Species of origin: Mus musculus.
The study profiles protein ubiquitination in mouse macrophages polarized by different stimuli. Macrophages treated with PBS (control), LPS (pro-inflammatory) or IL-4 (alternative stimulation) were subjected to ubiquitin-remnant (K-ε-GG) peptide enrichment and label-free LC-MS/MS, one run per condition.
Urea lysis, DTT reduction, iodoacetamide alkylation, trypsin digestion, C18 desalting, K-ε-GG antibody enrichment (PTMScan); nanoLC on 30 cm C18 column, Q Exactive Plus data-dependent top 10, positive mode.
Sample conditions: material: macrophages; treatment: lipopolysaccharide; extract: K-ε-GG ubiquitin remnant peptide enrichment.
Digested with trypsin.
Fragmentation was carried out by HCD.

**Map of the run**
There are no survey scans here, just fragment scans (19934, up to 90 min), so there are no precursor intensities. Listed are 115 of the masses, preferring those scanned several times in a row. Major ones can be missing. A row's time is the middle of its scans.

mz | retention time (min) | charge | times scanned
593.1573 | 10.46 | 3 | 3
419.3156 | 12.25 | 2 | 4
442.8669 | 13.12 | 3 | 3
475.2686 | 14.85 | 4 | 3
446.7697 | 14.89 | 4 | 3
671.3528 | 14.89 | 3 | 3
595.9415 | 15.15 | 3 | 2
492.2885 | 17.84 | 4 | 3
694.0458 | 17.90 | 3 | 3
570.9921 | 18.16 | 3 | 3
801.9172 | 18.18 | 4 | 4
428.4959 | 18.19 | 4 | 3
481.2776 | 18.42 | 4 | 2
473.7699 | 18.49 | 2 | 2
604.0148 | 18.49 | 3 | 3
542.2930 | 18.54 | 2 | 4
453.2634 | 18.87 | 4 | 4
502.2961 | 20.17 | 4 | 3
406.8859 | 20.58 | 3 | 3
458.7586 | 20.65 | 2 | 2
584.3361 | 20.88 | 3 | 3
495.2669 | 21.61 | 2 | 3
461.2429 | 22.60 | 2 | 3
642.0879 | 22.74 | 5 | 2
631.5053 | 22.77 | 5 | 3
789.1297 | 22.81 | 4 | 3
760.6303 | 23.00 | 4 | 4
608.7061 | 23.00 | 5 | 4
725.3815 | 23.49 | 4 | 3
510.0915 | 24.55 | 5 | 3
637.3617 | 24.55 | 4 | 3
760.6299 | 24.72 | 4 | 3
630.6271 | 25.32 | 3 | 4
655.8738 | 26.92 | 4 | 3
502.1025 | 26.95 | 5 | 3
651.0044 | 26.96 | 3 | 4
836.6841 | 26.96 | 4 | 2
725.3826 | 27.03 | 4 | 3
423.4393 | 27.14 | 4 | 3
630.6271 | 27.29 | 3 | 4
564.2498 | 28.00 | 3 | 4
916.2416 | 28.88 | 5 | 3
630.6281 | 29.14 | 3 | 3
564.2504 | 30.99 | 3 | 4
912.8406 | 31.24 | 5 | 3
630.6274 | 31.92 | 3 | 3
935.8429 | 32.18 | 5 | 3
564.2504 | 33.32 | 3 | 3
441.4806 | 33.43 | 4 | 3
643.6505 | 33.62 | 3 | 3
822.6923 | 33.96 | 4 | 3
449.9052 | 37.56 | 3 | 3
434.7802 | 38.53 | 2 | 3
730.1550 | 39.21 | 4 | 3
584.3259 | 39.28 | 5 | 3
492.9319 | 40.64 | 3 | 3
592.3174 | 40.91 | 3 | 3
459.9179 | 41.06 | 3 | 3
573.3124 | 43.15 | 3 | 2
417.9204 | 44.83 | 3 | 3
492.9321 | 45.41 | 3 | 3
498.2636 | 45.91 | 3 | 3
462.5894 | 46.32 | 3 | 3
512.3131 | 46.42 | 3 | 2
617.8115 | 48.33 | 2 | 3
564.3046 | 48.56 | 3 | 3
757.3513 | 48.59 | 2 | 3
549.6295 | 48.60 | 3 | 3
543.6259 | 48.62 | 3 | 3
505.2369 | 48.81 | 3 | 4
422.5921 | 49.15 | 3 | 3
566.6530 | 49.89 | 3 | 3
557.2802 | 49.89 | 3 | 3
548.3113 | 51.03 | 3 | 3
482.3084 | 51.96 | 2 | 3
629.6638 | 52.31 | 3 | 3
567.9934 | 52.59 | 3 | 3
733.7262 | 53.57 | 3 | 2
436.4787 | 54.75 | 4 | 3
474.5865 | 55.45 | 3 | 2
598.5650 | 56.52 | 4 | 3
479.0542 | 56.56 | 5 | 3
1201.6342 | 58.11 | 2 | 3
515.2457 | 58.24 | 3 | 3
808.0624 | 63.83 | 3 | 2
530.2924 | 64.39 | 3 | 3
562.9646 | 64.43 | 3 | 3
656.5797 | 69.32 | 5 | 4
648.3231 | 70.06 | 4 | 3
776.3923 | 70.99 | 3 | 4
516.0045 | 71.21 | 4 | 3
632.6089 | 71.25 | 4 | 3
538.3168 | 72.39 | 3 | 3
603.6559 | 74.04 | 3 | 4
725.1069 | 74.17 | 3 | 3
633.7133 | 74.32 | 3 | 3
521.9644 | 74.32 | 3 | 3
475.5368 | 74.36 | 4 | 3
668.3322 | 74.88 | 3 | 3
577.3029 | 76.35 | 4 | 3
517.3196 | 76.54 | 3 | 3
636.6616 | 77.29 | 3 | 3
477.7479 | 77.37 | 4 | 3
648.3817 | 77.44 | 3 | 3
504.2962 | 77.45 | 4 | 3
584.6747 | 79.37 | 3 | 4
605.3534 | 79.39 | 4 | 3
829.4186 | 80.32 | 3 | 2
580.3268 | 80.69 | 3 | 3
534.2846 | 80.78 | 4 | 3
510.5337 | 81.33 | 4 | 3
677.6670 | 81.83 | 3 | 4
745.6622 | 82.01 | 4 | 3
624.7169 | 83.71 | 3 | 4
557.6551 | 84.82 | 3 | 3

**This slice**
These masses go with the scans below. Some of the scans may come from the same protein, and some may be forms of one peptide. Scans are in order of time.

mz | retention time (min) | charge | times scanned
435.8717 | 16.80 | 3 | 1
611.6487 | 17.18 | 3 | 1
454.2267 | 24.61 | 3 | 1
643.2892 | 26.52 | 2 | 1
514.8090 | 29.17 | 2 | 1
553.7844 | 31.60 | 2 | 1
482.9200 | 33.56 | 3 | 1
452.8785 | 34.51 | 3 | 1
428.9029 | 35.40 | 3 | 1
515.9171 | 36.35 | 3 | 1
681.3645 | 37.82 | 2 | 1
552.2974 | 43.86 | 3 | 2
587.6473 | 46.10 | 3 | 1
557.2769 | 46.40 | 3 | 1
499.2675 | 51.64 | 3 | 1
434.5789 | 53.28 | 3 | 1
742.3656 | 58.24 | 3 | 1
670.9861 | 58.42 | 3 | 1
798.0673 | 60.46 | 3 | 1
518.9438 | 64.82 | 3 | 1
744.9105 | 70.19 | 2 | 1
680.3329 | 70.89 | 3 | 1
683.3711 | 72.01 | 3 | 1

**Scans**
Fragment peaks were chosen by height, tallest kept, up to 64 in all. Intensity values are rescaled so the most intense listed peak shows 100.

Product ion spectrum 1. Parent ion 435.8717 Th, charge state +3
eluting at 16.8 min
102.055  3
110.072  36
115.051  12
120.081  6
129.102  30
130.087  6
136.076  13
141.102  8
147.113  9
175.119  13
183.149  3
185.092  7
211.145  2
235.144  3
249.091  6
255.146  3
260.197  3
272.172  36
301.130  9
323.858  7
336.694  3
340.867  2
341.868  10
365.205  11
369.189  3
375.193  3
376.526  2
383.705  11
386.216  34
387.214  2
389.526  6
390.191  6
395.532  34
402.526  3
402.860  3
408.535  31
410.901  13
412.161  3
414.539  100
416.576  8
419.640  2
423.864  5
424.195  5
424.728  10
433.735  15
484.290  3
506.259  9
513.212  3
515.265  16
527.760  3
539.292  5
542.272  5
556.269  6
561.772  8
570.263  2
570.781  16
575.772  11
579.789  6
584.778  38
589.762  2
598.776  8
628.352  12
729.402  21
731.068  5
Ions assigned: y1 (175.119), y2 (272.172), y3 (386.216), y4 (628.352), y5 (729.402), y5^2+ (365.205), y6^2+ (433.735), y7^2+ (515.265), y8^2+ (579.789), y2-NH3 (255.146), y3-NH3 (369.189), y6-H2O^2+ (424.728), y7-H2O^2+ (506.259), y8-H2O^2+ (570.781), b4-CH4SO (513.212), a2 (249.091), parent-CH4SO^3+ (414.539), immonium E (102.055), immonium H (110.072), immonium Y (136.076)
What it could be:
1. M[Oxidation]EYHTK[GG]NPR [99%]
From: Huntingtin-interacting protein 1 (Hip1, Q8VD75)

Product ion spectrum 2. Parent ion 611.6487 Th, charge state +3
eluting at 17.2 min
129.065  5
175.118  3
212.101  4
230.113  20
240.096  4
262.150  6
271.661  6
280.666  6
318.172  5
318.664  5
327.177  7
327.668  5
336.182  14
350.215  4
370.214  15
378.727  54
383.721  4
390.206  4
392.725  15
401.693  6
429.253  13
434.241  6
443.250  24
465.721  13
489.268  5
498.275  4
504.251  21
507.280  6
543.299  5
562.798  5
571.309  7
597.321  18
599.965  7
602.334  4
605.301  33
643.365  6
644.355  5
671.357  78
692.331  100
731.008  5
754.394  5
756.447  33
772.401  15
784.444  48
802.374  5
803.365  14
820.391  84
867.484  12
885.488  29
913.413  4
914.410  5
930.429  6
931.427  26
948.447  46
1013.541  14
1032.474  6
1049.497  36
Ions assigned: y1 (175.118), y2 (262.150), y3 (390.206), y4 (504.251), y5 (605.301), y6 (692.331), y7 (820.391), y8 (948.447), y9 (1049.497), b4 (543.299), b5 (671.357), b5^2+ (336.182), b6 (784.444), b6^2+ (392.725), b7 (885.488), b7^2+ (443.250), b8 (1013.541), b8^2+ (507.280), b9^2+ (571.309), y7-H2O (802.374), y7-NH3 (803.365), y7-H2O^2+ (401.693), y8-H2O (930.429), y8-NH3 (931.427), y8-H2O^2+ (465.721), y9-NH3 (1032.474), b5-H2O^2+ (327.177), b5-NH3^2+ (327.668), b6-H2O^2+ (383.721), b7-H2O (867.484), b7-H2O^2+ (434.241), b8-H2O^2+ (498.275), b9-NH3^2+ (562.798), a5 (643.365), a6 (756.447), int(TQ-H2O) (212.101), int(TQ) (230.113)
What it could be:
1. RK[GG]GSQITQQSTNQSR [99%]
From: Cyclin-dependent kinase 9 (Cdk9, Q99J95)

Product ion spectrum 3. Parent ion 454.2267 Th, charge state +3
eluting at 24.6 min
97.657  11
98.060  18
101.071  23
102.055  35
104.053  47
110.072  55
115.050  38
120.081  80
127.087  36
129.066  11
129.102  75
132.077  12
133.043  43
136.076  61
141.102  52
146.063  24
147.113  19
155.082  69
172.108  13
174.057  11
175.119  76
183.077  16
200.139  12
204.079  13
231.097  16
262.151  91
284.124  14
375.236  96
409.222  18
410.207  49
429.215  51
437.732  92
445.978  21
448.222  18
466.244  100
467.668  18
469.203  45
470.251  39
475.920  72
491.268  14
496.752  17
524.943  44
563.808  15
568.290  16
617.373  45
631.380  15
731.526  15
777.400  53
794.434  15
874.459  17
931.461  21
Ions assigned: y1 (175.119), y2 (262.151), y3 (375.236), y4 (617.373), y5 (777.400), y6 (874.459), y6^2+ (437.732), y7^2+ (466.244), y6-NH3^2+ (429.215), b2-NH3 (183.077), b3-NH3 (284.124), b5-H2O (469.203), a1 (101.071), a2 (172.108), parent-H2O^3+ (448.222), int(GP-CO) (127.087), int(GP) (155.082), int(TE) (231.097), immonium E (102.055), immonium C(cam) (133.043)
What it could be:
1. QATEGPC[Carbamidomethyl]K[GG]LSR [99%]
From: Acyl-CoA-binding domain-containing protein 5 (Acbd5, Q5XG73)

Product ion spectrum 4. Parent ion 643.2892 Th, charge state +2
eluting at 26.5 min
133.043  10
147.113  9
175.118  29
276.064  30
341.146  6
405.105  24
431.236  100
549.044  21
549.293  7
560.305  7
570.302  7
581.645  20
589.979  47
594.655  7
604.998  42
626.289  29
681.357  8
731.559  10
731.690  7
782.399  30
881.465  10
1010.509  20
Ions assigned: y1 (147.113), y4 (681.357), y5 (782.399), y6 (881.465), y7 (1010.509), b2 (276.064), b3 (405.105), a1 (133.043)
What it could be:
1. C[Carbamidomethyl]DEVTK[GG]YEK [98%]
From: Cyclin-dependent kinase 9 (Cdk9, Q99J95)

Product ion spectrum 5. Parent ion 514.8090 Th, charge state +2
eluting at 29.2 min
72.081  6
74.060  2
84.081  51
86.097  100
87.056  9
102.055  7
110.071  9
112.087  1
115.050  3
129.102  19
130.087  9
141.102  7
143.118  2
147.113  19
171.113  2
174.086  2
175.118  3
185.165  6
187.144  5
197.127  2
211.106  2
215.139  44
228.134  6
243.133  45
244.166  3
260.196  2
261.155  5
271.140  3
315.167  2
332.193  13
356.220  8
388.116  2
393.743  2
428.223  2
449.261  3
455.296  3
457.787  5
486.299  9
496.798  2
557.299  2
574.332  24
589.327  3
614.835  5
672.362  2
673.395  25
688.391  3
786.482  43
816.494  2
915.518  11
Ions assigned: y1 (147.113), y3 (332.193), y4 (574.332), y5 (673.395), y6 (786.482), y6^2+ (393.743), y7 (915.518), b2 (243.133), b3 (356.220), y1-H2O (129.102), y1-NH3 (130.087), y3-NH3 (315.167), y4-NH3 (557.299), y7-H2O^2+ (449.261), a2 (215.139), int(K[GG]GQ) (428.223), int(LVK[GG]) (455.296), immonium V (72.081), immonium K-NH3 (84.081), immonium L/I (86.097), immonium E (102.055)
What it could be:
1. LELVK[GG]GQK [99%]
From: Cyclin-dependent kinase 9 (Cdk9, Q99J95)

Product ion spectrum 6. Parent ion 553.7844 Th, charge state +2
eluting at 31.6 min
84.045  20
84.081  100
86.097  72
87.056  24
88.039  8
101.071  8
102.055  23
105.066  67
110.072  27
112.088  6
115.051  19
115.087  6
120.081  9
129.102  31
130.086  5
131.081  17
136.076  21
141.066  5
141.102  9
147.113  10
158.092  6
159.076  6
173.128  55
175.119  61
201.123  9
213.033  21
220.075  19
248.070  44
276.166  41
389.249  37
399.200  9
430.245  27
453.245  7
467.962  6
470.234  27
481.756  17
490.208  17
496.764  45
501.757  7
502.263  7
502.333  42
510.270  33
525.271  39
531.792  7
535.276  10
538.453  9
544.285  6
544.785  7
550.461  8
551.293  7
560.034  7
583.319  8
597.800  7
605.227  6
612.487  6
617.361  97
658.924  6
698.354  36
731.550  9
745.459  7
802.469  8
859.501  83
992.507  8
Ions assigned: y1 (175.119), y2 (276.166), y3 (389.249), y4 (502.333), y5 (617.361), y6 (859.501), y7^2+ (510.270), b2 (248.070), b3 (490.208), b4 (605.227), y1-NH3 (158.092), y7-NH3^2+ (501.757), a2 (220.075), parent-H2O^2+ (544.785), immonium L/I (86.097), immonium D (88.039), immonium R-NH3 (112.088), y7-NH3^2+ isotope (502.263)
What it could be:
1. SC[Carbamidomethyl]K[GG]DLLTR [99%]
From: Ficolin-1 (Fcn1, O70165)

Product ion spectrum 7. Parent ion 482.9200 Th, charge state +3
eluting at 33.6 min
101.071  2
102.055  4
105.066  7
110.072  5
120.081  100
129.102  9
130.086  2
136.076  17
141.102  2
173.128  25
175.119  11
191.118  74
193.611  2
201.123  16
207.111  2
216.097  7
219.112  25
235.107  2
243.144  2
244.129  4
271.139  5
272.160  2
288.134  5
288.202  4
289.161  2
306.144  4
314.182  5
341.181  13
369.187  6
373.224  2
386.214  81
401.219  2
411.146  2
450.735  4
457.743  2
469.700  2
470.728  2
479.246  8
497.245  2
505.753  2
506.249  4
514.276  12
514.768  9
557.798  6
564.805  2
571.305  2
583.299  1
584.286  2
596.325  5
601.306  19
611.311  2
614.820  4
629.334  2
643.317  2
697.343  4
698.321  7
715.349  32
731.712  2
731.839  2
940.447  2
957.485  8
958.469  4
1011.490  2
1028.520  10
Ions assigned: y1 (175.119), y2 (289.161), y3 (386.214), y3^2+ (193.611), y4 (514.276), y5 (601.306), y6 (715.349), y7 (957.485), y7^2+ (479.246), y8 (1028.520), y8^2+ (514.768), y9^2+ (571.305), y10^2+ (614.820), b2 (219.112), b3 (306.144), y3-NH3 (369.187), y4-NH3 (497.245), y5-H2O (583.299), y6-H2O (697.343), y6-NH3 (698.321), y7-NH3^2+ (470.728), y8-NH3 (1011.490), y8-NH3^2+ (506.249), b3-H2O (288.134), b4-H2O (401.219), a2 (191.118), int(SL-CO) (173.128), int(SL) (201.123), int(FS-CO) (207.111), int(SQ) (216.097), int(FS) (235.107), int(SLA) (272.160), int(AK[GG]) (314.182), immonium Q (101.071), immonium F (120.081)
What it could be:
1. AFSLAK[GG]NSQPNR [99%]
From: Cyclin-dependent kinase 9 (Cdk9, Q99J95)

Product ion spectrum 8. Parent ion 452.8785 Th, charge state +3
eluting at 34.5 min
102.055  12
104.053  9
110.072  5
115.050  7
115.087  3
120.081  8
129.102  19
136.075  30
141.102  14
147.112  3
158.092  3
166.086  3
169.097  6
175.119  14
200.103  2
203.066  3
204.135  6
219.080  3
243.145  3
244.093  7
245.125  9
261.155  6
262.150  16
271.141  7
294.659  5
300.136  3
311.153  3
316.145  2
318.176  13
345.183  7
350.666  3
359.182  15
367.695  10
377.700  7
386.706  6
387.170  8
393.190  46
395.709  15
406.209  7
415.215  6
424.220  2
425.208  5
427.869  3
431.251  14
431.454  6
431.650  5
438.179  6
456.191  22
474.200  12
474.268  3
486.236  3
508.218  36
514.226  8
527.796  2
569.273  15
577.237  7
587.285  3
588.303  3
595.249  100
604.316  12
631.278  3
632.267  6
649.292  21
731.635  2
Ions assigned: y1 (175.119), y2 (262.150), y3 (393.190), y4 (508.218), y5 (595.249), b2 (406.209), b4 (649.292), b6^2+ (425.208), y1-NH3 (158.092), y2-NH3 (245.125), y5-H2O (577.237), b4-H2O (631.278), b4-NH3 (632.267), b4-H2O^2+ (316.145), int(SD) (203.066), int(MS) (219.080), int(NE) (244.093), immonium E (102.055), immonium M (104.053), immonium Y (136.075)
What it could be:
1. YK[GG]NELSDMSR [99%]
From: Huntingtin-interacting protein 1 (Hip1, Q8VD75)

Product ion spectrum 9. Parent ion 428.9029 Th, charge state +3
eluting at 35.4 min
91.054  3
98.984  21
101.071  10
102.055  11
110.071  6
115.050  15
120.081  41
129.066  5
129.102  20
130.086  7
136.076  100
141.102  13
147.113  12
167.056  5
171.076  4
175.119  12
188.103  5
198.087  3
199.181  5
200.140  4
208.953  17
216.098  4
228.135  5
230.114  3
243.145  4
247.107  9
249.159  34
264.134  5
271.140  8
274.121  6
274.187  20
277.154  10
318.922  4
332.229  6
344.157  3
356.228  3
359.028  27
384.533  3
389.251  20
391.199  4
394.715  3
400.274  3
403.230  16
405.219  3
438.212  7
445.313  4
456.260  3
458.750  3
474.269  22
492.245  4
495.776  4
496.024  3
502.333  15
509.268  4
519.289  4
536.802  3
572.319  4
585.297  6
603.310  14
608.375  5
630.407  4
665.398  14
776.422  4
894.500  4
Ions assigned: y1 (147.113), y2 (389.251), y3 (502.333), y4 (665.398), y6 (894.500), b2 (277.154), b3 (391.199), b4 (492.245), y1-H2O (129.102), y1-NH3 (130.086), y5-NH3 (776.422), y7-H2O^2+ (495.776), a2 (249.159), int(NTQ) (344.157), int(YIK[GG]) (519.289), immonium Q (101.071), immonium Y (136.076)
What it could be:
1. YLNTQYIK[GG]K [99%]
From: Cullin-2 (Cul2, Q9D4H8)

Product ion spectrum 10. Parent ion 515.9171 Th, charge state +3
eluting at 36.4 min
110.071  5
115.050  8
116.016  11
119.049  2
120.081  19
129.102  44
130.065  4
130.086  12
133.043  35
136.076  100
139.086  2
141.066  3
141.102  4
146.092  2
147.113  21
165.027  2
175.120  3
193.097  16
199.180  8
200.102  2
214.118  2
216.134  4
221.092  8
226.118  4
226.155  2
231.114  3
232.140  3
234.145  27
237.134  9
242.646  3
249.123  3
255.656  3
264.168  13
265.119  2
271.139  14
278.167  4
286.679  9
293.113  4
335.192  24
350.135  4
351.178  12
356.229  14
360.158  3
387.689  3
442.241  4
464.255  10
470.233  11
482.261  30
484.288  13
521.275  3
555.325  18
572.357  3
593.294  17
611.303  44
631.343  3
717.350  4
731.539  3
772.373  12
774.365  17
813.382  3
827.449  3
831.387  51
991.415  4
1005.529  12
Ions assigned: y1 (147.113), y2 (234.145), y3 (335.192), y4 (482.261), y5 (611.303), y6 (774.365), y6^2+ (387.689), y7 (831.387), y8 (991.415), b2 (356.229), b3 (484.288), b3^2+ (242.646), b4 (555.325), b4^2+ (278.167), b6 (772.373), y1-H2O (129.102), y1-NH3 (130.086), y2-H2O (216.134), y5-H2O (593.294), y7-H2O (813.382), int(GY-CO) (193.097), int(QA) (200.102), int(GY) (221.092), int(FT-H2O) (231.114), int(FT) (249.123), int(YE-CO) (265.119), int(YE) (293.113), int(GYE) (350.135), int(K[GG]QA) (442.241), immonium F (120.081), immonium C(cam) (133.043), immonium Y (136.076)
What it could be:
1. LK[GG]QAC[Carbamidomethyl]GYEFTSK [99%]
From: Cullin-2 (Cul2, Q9D4H8)

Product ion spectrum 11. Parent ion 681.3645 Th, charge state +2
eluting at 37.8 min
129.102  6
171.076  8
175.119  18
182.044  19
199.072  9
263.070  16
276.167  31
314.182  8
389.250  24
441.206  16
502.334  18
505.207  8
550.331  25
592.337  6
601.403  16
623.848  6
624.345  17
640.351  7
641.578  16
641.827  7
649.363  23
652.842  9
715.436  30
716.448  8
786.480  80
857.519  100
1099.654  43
Ions assigned: y1 (175.119), y2 (276.167), y3 (389.250), y4 (502.334), y5 (601.403), y6 (715.436), y7 (786.480), y8 (857.519), y9 (1099.654), y9^2+ (550.331), y10^2+ (623.848), b2 (263.070), b3 (505.207), b2-CH4SO (199.072), b3-CH4SO (441.206), parent-CH4SO^2+ (649.363), int(K[GG]A) (314.182)
What it could be:
1. DM[Oxidation]K[GG]AANVLITR [99%]
From: Cyclin-dependent kinase 9 (Cdk9, Q99J95)

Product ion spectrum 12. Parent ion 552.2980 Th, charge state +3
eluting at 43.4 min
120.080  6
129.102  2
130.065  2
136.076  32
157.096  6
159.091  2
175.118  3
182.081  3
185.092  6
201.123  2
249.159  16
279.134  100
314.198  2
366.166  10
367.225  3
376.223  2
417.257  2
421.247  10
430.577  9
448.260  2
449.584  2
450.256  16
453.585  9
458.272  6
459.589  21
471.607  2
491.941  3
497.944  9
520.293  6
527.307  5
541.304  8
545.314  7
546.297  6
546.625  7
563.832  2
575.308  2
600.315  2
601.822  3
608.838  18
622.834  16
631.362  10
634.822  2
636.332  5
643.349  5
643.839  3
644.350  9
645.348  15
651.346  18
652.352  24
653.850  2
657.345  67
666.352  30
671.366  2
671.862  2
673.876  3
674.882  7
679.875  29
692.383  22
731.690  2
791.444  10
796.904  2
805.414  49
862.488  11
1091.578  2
Ions assigned: y1 (175.118), y2 (417.257), y3 (545.314), y4 (692.383), y5 (791.444), y6 (862.488), y8 (1091.578), y8^2+ (546.297), a2 (249.159), immonium F (120.080), immonium Y (136.076)
What it could be:
1. LYQSATQAVFQK[GG]R with an M+1 precursor [80%]
From: Geranylgeranyl transferase type-2 subunit alpha (Rabggta, Q9JHK4), if the peptide is right

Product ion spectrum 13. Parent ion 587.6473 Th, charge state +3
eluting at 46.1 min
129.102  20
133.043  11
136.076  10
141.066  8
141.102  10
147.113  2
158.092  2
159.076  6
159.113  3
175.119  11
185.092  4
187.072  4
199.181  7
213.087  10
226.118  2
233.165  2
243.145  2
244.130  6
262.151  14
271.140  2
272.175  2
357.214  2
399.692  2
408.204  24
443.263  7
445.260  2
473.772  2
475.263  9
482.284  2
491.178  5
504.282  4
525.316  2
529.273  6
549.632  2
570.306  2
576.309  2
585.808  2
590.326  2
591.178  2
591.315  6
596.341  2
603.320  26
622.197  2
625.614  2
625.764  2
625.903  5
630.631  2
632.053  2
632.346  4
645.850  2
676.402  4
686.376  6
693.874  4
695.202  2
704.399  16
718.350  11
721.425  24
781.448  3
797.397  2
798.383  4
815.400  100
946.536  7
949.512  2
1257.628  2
Ions assigned: none made
What it could be: no confident match

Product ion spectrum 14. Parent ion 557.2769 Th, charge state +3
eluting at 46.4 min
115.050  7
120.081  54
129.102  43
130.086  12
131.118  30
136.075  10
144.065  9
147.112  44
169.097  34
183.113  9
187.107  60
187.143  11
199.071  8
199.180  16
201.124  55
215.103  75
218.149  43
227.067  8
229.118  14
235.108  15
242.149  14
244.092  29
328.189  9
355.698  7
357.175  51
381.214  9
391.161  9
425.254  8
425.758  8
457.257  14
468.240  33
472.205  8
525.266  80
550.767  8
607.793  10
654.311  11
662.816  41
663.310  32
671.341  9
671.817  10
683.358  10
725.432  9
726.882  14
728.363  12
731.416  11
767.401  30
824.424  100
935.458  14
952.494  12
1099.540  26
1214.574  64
Ions assigned: y1 (147.112), y2 (218.149), y3 (381.214), y4 (468.240), y5 (525.266), y6 (767.401), y7 (824.424), y8 (952.494), y9 (1099.540), y10 (1214.574), y10^2+ (607.793), y11^2+ (671.817), y12^2+ (728.363), b2 (215.103), b3 (328.189), y1-H2O (129.102), y1-NH3 (130.086), y2-NH3 (201.124), y8-NH3 (935.458), y11-H2O^2+ (662.816), y11-NH3^2+ (663.310), a2 (187.107), int(DL) (229.118), int(YA) (235.108), int(LQ) (242.149), int(QD) (244.092), int(DLQ) (357.175), int(QDF) (391.161), int(DLQD) (472.205), immonium F (120.081), immonium Y (136.075)
What it could be:
1. VDLQDFQGK[GG]GSYAK [99%]
From: Ficolin-1 (Fcn1, O70165)

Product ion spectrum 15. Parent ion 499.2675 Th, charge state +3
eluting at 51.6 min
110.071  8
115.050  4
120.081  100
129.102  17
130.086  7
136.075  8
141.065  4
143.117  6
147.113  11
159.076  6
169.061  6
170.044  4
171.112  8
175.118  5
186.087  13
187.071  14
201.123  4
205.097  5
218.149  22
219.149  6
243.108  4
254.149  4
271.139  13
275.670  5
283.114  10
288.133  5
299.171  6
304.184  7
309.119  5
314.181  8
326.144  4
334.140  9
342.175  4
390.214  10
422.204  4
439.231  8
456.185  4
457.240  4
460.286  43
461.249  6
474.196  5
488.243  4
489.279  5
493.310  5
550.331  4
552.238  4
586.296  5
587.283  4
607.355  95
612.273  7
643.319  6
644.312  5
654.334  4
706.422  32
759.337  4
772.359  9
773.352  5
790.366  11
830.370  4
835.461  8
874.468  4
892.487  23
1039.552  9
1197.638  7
Ions assigned: y1 (147.113), y2 (218.149), y3 (460.286), y4 (607.355), y4^2+ (304.184), y5 (706.422), y6 (835.461), y7 (892.487), y8 (1039.552), b2 (171.112), b3 (299.171), b5 (457.240), b8 (790.366), y1-H2O (129.102), y1-NH3 (130.086), y2-NH3 (201.123), y7-H2O (874.468), y11-H2O^2+ (654.334), b5-H2O (439.231), b6-H2O (586.296), b6-NH3 (587.283), b7-H2O (643.319), b8-H2O (772.359), b8-NH3 (773.352), a2 (143.117), int(GT-H2O) (141.065), int(GT) (159.076), int(GE-H2O) (169.061), int(GQ) (186.087), int(GE) (187.071), int(FG) (205.097), int(GQG) (243.108), int(K[GG]A) (314.181), int(FGE) (334.140), int(FK[GG]) (390.214), int(FK[GG]A) (461.249), int(VFK[GG]) (489.279), immonium F (120.081)
What it could be:
1. IGQGTFGEVFK[GG]AK [99%]
From: Cyclin-dependent kinase 9 (Cdk9, Q99J95)

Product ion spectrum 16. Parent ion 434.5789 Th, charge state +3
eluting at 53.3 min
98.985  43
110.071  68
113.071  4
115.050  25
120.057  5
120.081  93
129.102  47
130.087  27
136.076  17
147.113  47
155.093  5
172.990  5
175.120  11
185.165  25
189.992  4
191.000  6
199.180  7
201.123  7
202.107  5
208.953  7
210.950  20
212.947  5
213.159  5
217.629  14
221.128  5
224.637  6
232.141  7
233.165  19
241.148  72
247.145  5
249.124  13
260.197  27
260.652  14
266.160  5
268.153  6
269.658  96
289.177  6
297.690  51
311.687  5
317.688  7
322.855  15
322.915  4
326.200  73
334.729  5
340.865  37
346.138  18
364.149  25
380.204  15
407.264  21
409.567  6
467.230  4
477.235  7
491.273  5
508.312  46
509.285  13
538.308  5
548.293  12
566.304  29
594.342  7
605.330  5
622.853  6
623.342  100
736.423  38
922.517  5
Ions assigned: y1 (147.113), y2 (260.197), y3 (407.264), y4 (508.312), y5 (623.342), y6 (736.423), y8 (922.517), b2 (380.204), b4 (566.304), y1-H2O (129.102), y1-NH3 (130.087), y5-H2O (605.330), b4-H2O (548.293), a4 (538.308), int(DTF-H2O) (346.138), int(DTF) (364.149), int(LDTF) (477.235), immonium H (110.071), immonium F (120.081)
What it could be:
1. HK[GG]SVLDTFLK [99%]
From: Spatacsin (Spg11, Q3UHA3)

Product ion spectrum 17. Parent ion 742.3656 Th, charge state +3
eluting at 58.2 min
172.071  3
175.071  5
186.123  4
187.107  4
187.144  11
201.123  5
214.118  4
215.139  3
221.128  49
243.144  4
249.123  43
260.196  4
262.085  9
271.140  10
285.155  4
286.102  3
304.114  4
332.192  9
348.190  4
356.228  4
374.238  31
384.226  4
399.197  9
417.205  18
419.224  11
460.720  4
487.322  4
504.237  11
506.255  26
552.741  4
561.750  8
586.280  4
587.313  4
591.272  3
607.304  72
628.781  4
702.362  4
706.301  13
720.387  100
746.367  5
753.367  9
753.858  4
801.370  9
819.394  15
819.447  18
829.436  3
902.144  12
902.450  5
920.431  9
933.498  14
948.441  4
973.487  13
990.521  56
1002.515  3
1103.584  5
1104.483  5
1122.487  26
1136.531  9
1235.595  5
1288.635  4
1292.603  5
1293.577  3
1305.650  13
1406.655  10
Ions assigned: y3 (332.192), y4 (419.224), y5 (506.255), y6 (607.304), y7 (720.387), y8 (819.447), y9 (933.498), y10 (990.521), y13 (1305.650), b2 (175.071), b3 (417.205), b4 (504.237), b5 (591.272), b6 (706.301), b7 (819.394), b8 (920.431), b8^2+ (460.720), b10 (1122.487), b10^2+ (561.750), b12 (1292.603), b13 (1406.655), b14^2+ (753.367), y2-NH3 (201.123), y10-NH3 (973.487), y13-NH3 (1288.635), b3-H2O (399.197), b7-H2O (801.370), b10-H2O (1104.483), b10-H2O^2+ (552.741), int(GN) (172.071), int(NV-CO) (186.123), int(LT-CO) (187.144), int(NV) (214.118), int(LT) (215.139), int(GNV) (271.140), int(LGN) (285.155), int(TSD-H2O) (286.102), int(TSD) (304.114), int(LGNV) (384.226)
What it could be:
1. SSK[GG]SSDLTSDLGNVLTSSNAK [99%]
From: Acyl-CoA-binding domain-containing protein 5 (Acbd5, Q5XG73)

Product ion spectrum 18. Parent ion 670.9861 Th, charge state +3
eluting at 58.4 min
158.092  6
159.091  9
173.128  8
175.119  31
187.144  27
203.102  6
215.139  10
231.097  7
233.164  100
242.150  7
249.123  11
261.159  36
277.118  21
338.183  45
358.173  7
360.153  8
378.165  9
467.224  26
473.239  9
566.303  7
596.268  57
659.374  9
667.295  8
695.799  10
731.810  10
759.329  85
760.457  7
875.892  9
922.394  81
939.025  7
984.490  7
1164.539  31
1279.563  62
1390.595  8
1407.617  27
Ions assigned: y1 (175.119), y2 (338.183), y3 (467.224), y4 (596.268), y5 (759.329), y6 (922.394), y7 (1164.539), y8 (1279.563), y9 (1407.617), y12^2+ (875.892), b2 (261.159), y1-NH3 (158.092), y9-NH3 (1390.595), y9-NH3^2+ (695.799), b4-H2O (473.239), a2 (233.164), int(TL-CO) (187.144), int(ET-CO) (203.102), int(TL) (215.139), int(ET) (231.097), int(LQ) (242.150), int(FE-CO) (249.123), int(FE) (277.118), int(DK[GG]) (358.173), int(FET-H2O) (360.153), int(FET) (378.165)
What it could be:
1. IFETLQDK[GG]YYEEYR [99%]
From: Tuftelin-interacting protein 11 (Tfip11, Q9ERA6)

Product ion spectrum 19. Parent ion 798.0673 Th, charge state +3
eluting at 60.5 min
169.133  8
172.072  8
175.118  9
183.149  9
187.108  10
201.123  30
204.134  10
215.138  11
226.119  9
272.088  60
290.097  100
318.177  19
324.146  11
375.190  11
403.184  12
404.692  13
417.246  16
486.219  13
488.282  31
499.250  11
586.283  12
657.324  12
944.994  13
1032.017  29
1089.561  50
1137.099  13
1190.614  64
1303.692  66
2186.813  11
Ions assigned: y2 (204.134), y3 (318.177), y4 (417.246), y5 (488.282), y10 (1089.561), y11 (1190.614), y12 (1303.692), y18^2+ (944.994), b3 (290.097), b4 (403.184), y2-NH3 (187.108), b3-H2O (272.088), b5-H2O (486.219), int(GN) (172.072), int(LT) (215.138)
What it could be:
1. SSDLTSDLGNVLTSSNAK[GG]AVNGK [90%]
From: Acyl-CoA-binding domain-containing protein 5 (Acbd5, Q5XG73)

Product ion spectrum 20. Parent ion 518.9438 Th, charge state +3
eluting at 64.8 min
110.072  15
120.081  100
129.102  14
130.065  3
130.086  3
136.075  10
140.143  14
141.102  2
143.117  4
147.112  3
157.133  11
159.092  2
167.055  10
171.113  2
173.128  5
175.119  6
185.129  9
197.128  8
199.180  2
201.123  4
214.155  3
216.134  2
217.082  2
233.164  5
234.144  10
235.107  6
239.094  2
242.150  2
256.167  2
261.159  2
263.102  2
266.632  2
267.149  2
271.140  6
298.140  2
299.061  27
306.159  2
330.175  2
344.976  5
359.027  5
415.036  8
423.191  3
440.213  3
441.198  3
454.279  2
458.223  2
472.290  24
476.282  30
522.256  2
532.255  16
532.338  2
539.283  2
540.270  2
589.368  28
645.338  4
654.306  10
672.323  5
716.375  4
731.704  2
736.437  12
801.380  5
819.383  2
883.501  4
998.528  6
Ions assigned: y1 (147.112), y2 (234.144), y3 (476.282), y4 (589.368), y5 (736.437), y6 (883.501), y7 (998.528), b2 (242.150), b4 (458.223), b6 (672.323), b7 (819.383), y1-H2O (129.102), y1-NH3 (130.086), y2-H2O (216.134), b4-H2O (440.213), b4-NH3 (441.198), b5-H2O (539.283), b5-NH3 (540.270), b6-H2O (654.306), b7-H2O (801.380), a2 (214.155), int(TV-CO) (173.128), int(TV) (201.123), int(DT) (217.082), int(FL-CO) (233.164), int(DF-CO) (235.107), int(FL) (261.159), int(DF) (263.102), int(K[GG]S) (330.175), immonium F (120.081)
What it could be:
1. QLDTVDFFLK[GG]SK [99%]
From: Spatacsin (Spg11, Q3UHA3)

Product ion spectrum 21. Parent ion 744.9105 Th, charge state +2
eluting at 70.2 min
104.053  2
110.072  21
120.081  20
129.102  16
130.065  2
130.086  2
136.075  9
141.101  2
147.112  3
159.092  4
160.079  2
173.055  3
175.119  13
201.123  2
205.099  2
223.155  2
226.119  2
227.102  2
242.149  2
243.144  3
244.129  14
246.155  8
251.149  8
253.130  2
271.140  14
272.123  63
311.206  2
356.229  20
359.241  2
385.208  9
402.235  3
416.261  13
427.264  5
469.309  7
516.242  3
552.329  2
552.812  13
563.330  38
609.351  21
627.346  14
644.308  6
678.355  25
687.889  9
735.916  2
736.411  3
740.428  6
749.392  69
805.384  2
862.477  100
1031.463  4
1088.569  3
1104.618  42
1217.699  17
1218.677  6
Ions assigned: y1 (175.119), y2 (246.155), y3 (359.241), y4 (416.261), y5 (563.330), y6 (678.355), y7 (749.392), y8 (862.477), y9 (1104.618), y9^2+ (552.812), y10 (1217.699), y10^2+ (609.351), b2 (173.055), b3 (272.123), b4 (385.208), b5 (627.346), b6 (740.428), a3 (244.129), int(FG) (205.099), int(GLA) (242.149), int(LK[GG]) (356.229), int(K[GG]LA) (427.264), int(LK[GG]L) (469.309), immonium F (120.081)
What it could be:
1. DGVLK[GG]LADFGLAR [99%]
From: Cyclin-dependent kinase 9 (Cdk9, Q99J95)

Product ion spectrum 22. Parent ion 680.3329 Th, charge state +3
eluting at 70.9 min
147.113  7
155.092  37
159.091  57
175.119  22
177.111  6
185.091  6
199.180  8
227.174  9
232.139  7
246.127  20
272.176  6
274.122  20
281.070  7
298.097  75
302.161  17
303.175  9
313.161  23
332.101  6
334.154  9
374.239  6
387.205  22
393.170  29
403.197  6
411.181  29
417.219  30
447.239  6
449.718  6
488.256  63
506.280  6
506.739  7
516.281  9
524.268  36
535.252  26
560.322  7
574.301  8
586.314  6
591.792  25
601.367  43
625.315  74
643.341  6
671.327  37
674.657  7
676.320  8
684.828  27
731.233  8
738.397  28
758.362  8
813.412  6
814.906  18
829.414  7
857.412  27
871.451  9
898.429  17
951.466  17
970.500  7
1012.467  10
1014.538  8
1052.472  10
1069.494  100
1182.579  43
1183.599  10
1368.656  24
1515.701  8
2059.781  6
Ions assigned: y1 (175.119), y2 (232.139), y3 (303.175), y4 (417.219), y5 (488.256), y6 (625.315), y6^2+ (313.161), y7 (738.397), y8 (898.429), y8^2+ (449.718), y9 (1012.467), y9^2+ (506.739), y10 (1069.494), y10^2+ (535.252), y11 (1182.579), y11^2+ (591.792), y12 (1368.656), y12^2+ (684.828), y13 (1515.701), y13^2+ (758.362), y14^2+ (814.906), y15^2+ (871.451), y16^2+ (951.466), b2 (298.097), b3 (411.181), b4 (524.268), b5 (671.327), b6 (857.412), b7 (970.500), y10-NH3 (1052.472), y12-NH3^2+ (676.320), b3-H2O (393.170), a5 (643.341), a6 (829.414), parent-NH3^3+ (674.657), int(IL-CO) (199.180), int(IL) (227.174), int(C[Carbamidomethyl]I-CO) (246.127), int(C[Carbamidomethyl]I) (274.122), int(GNC[Carbamidomethyl]) (332.101), int(FW) (334.154), int(C[Carbamidomethyl]IL) (387.205), int(LFW) (447.239), int(ILFW) (560.322), immonium W (159.091)
What it could be:
1. HC[Carbamidomethyl]ILFWLGNC[Carbamidomethyl]LHANAGR [99%]
From: Ubiquitin conjugation factor E4 A (Ube4a, E9Q735)

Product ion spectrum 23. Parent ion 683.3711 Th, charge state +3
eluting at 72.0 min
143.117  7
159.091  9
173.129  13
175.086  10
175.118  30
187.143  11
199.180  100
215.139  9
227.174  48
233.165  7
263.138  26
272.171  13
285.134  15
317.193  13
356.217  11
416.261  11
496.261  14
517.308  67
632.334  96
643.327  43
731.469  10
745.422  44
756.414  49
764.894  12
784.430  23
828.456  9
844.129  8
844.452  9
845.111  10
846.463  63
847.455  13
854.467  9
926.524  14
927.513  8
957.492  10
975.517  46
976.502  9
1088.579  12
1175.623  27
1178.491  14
Ions assigned: y1 (175.118), y3 (317.193), y4 (416.261), y5 (517.308), y6 (632.334), y7 (745.422), y8 (846.463), y9 (975.517), y10 (1088.579), y11 (1175.623), b2 (227.174), b3 (356.217), y8-H2O (828.456), y9-H2O (957.492), y13-NH3^2+ (764.894), a2 (199.180), int(TL-CO) (187.143), int(TL) (215.139)
What it could be:
1. LLEFQK[GG]SLETLDTVAAR [99%]
From: Spatacsin (Spg11, Q3UHA3)

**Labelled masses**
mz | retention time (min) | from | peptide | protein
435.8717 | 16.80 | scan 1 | M[Oxidation]EYHTK[GG]NPR | Hip1
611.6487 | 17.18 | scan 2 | RK[GG]GSQITQQSTNQSR | Cdk9
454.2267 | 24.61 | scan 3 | QATEGPC[Carbamidomethyl]K[GG]LSR | Acbd5
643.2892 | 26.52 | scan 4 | C[Carbamidomethyl]DEVTK[GG]YEK | Cdk9
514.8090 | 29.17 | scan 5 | LELVK[GG]GQK | Cdk9
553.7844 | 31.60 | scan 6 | SC[Carbamidomethyl]K[GG]DLLTR | Fcn1
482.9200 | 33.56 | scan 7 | AFSLAK[GG]NSQPNR | Cdk9
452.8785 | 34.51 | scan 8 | YK[GG]NELSDMSR | Hip1
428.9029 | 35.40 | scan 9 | YLNTQYIK[GG]K | Cul2
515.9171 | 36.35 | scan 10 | LK[GG]QAC[Carbamidomethyl]GYEFTSK | Cul2
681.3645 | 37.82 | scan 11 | DM[Oxidation]K[GG]AANVLITR | Cdk9
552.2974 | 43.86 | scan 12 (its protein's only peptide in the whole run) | LYQSATQAVFQK[GG]R with an M+1 precursor (uncertain) | Rabggta, if the peptide is right (rests on one peptide)
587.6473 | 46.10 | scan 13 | unknown | -
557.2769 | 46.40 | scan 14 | VDLQDFQGK[GG]GSYAK | Fcn1
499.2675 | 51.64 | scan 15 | IGQGTFGEVFK[GG]AK | Cdk9
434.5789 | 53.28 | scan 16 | HK[GG]SVLDTFLK | Spg11
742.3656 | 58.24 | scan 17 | SSK[GG]SSDLTSDLGNVLTSSNAK | Acbd5
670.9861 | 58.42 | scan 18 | IFETLQDK[GG]YYEEYR | Tfip11
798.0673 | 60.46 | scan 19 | SSDLTSDLGNVLTSSNAK[GG]AVNGK | Acbd5
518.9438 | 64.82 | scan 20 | QLDTVDFFLK[GG]SK | Spg11
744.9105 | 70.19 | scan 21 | DGVLK[GG]LADFGLAR | Cdk9
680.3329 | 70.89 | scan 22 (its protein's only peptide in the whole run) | HC[Carbamidomethyl]ILFWLGNC[Carbamidomethyl]LHANAGR | Ube4a (rests on one peptide)
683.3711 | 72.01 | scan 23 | LLEFQK[GG]SLETLDTVAAR | Spg11

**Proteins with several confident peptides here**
- Scans 1 and 8: 2 peptides of Huntingtin-interacting protein 1 (Hip1, Q8VD75). These scans cover residues 117-126 and 150-158 of its 1029 residues.
- Scans 2, 4, 5, 7, 11, 15 and 21: 7 peptides of Cyclin-dependent kinase 9 (Cdk9, Q99J95). These scans cover residues 13-21, 25-37, 149-184, 265-272 and 344-358 of its 372 residues.
- Scans 3, 17 and 19: 3 peptides of Acyl-CoA-binding domain-containing protein 5 (Acbd5, Q5XG73). These scans cover residues 80-90 and 156-181 of its 508 residues.
- Scans 6 and 14: 2 peptides of Ficolin-1 (Fcn1, O70165). These scans cover residues 125-132 and 214-227 of its 334 residues.
- Scans 9 and 10: 2 peptides of Cullin-2 (Cul2, Q9D4H8). These scans cover residues 107-115 and 461-472 of its 745 residues.
- Scans 16, 20 and 23: 3 peptides of Spatacsin (Spg11, Q3UHA3). These scans cover residues 534-545, 819-828 and 1558-1574 of its 2430 residues.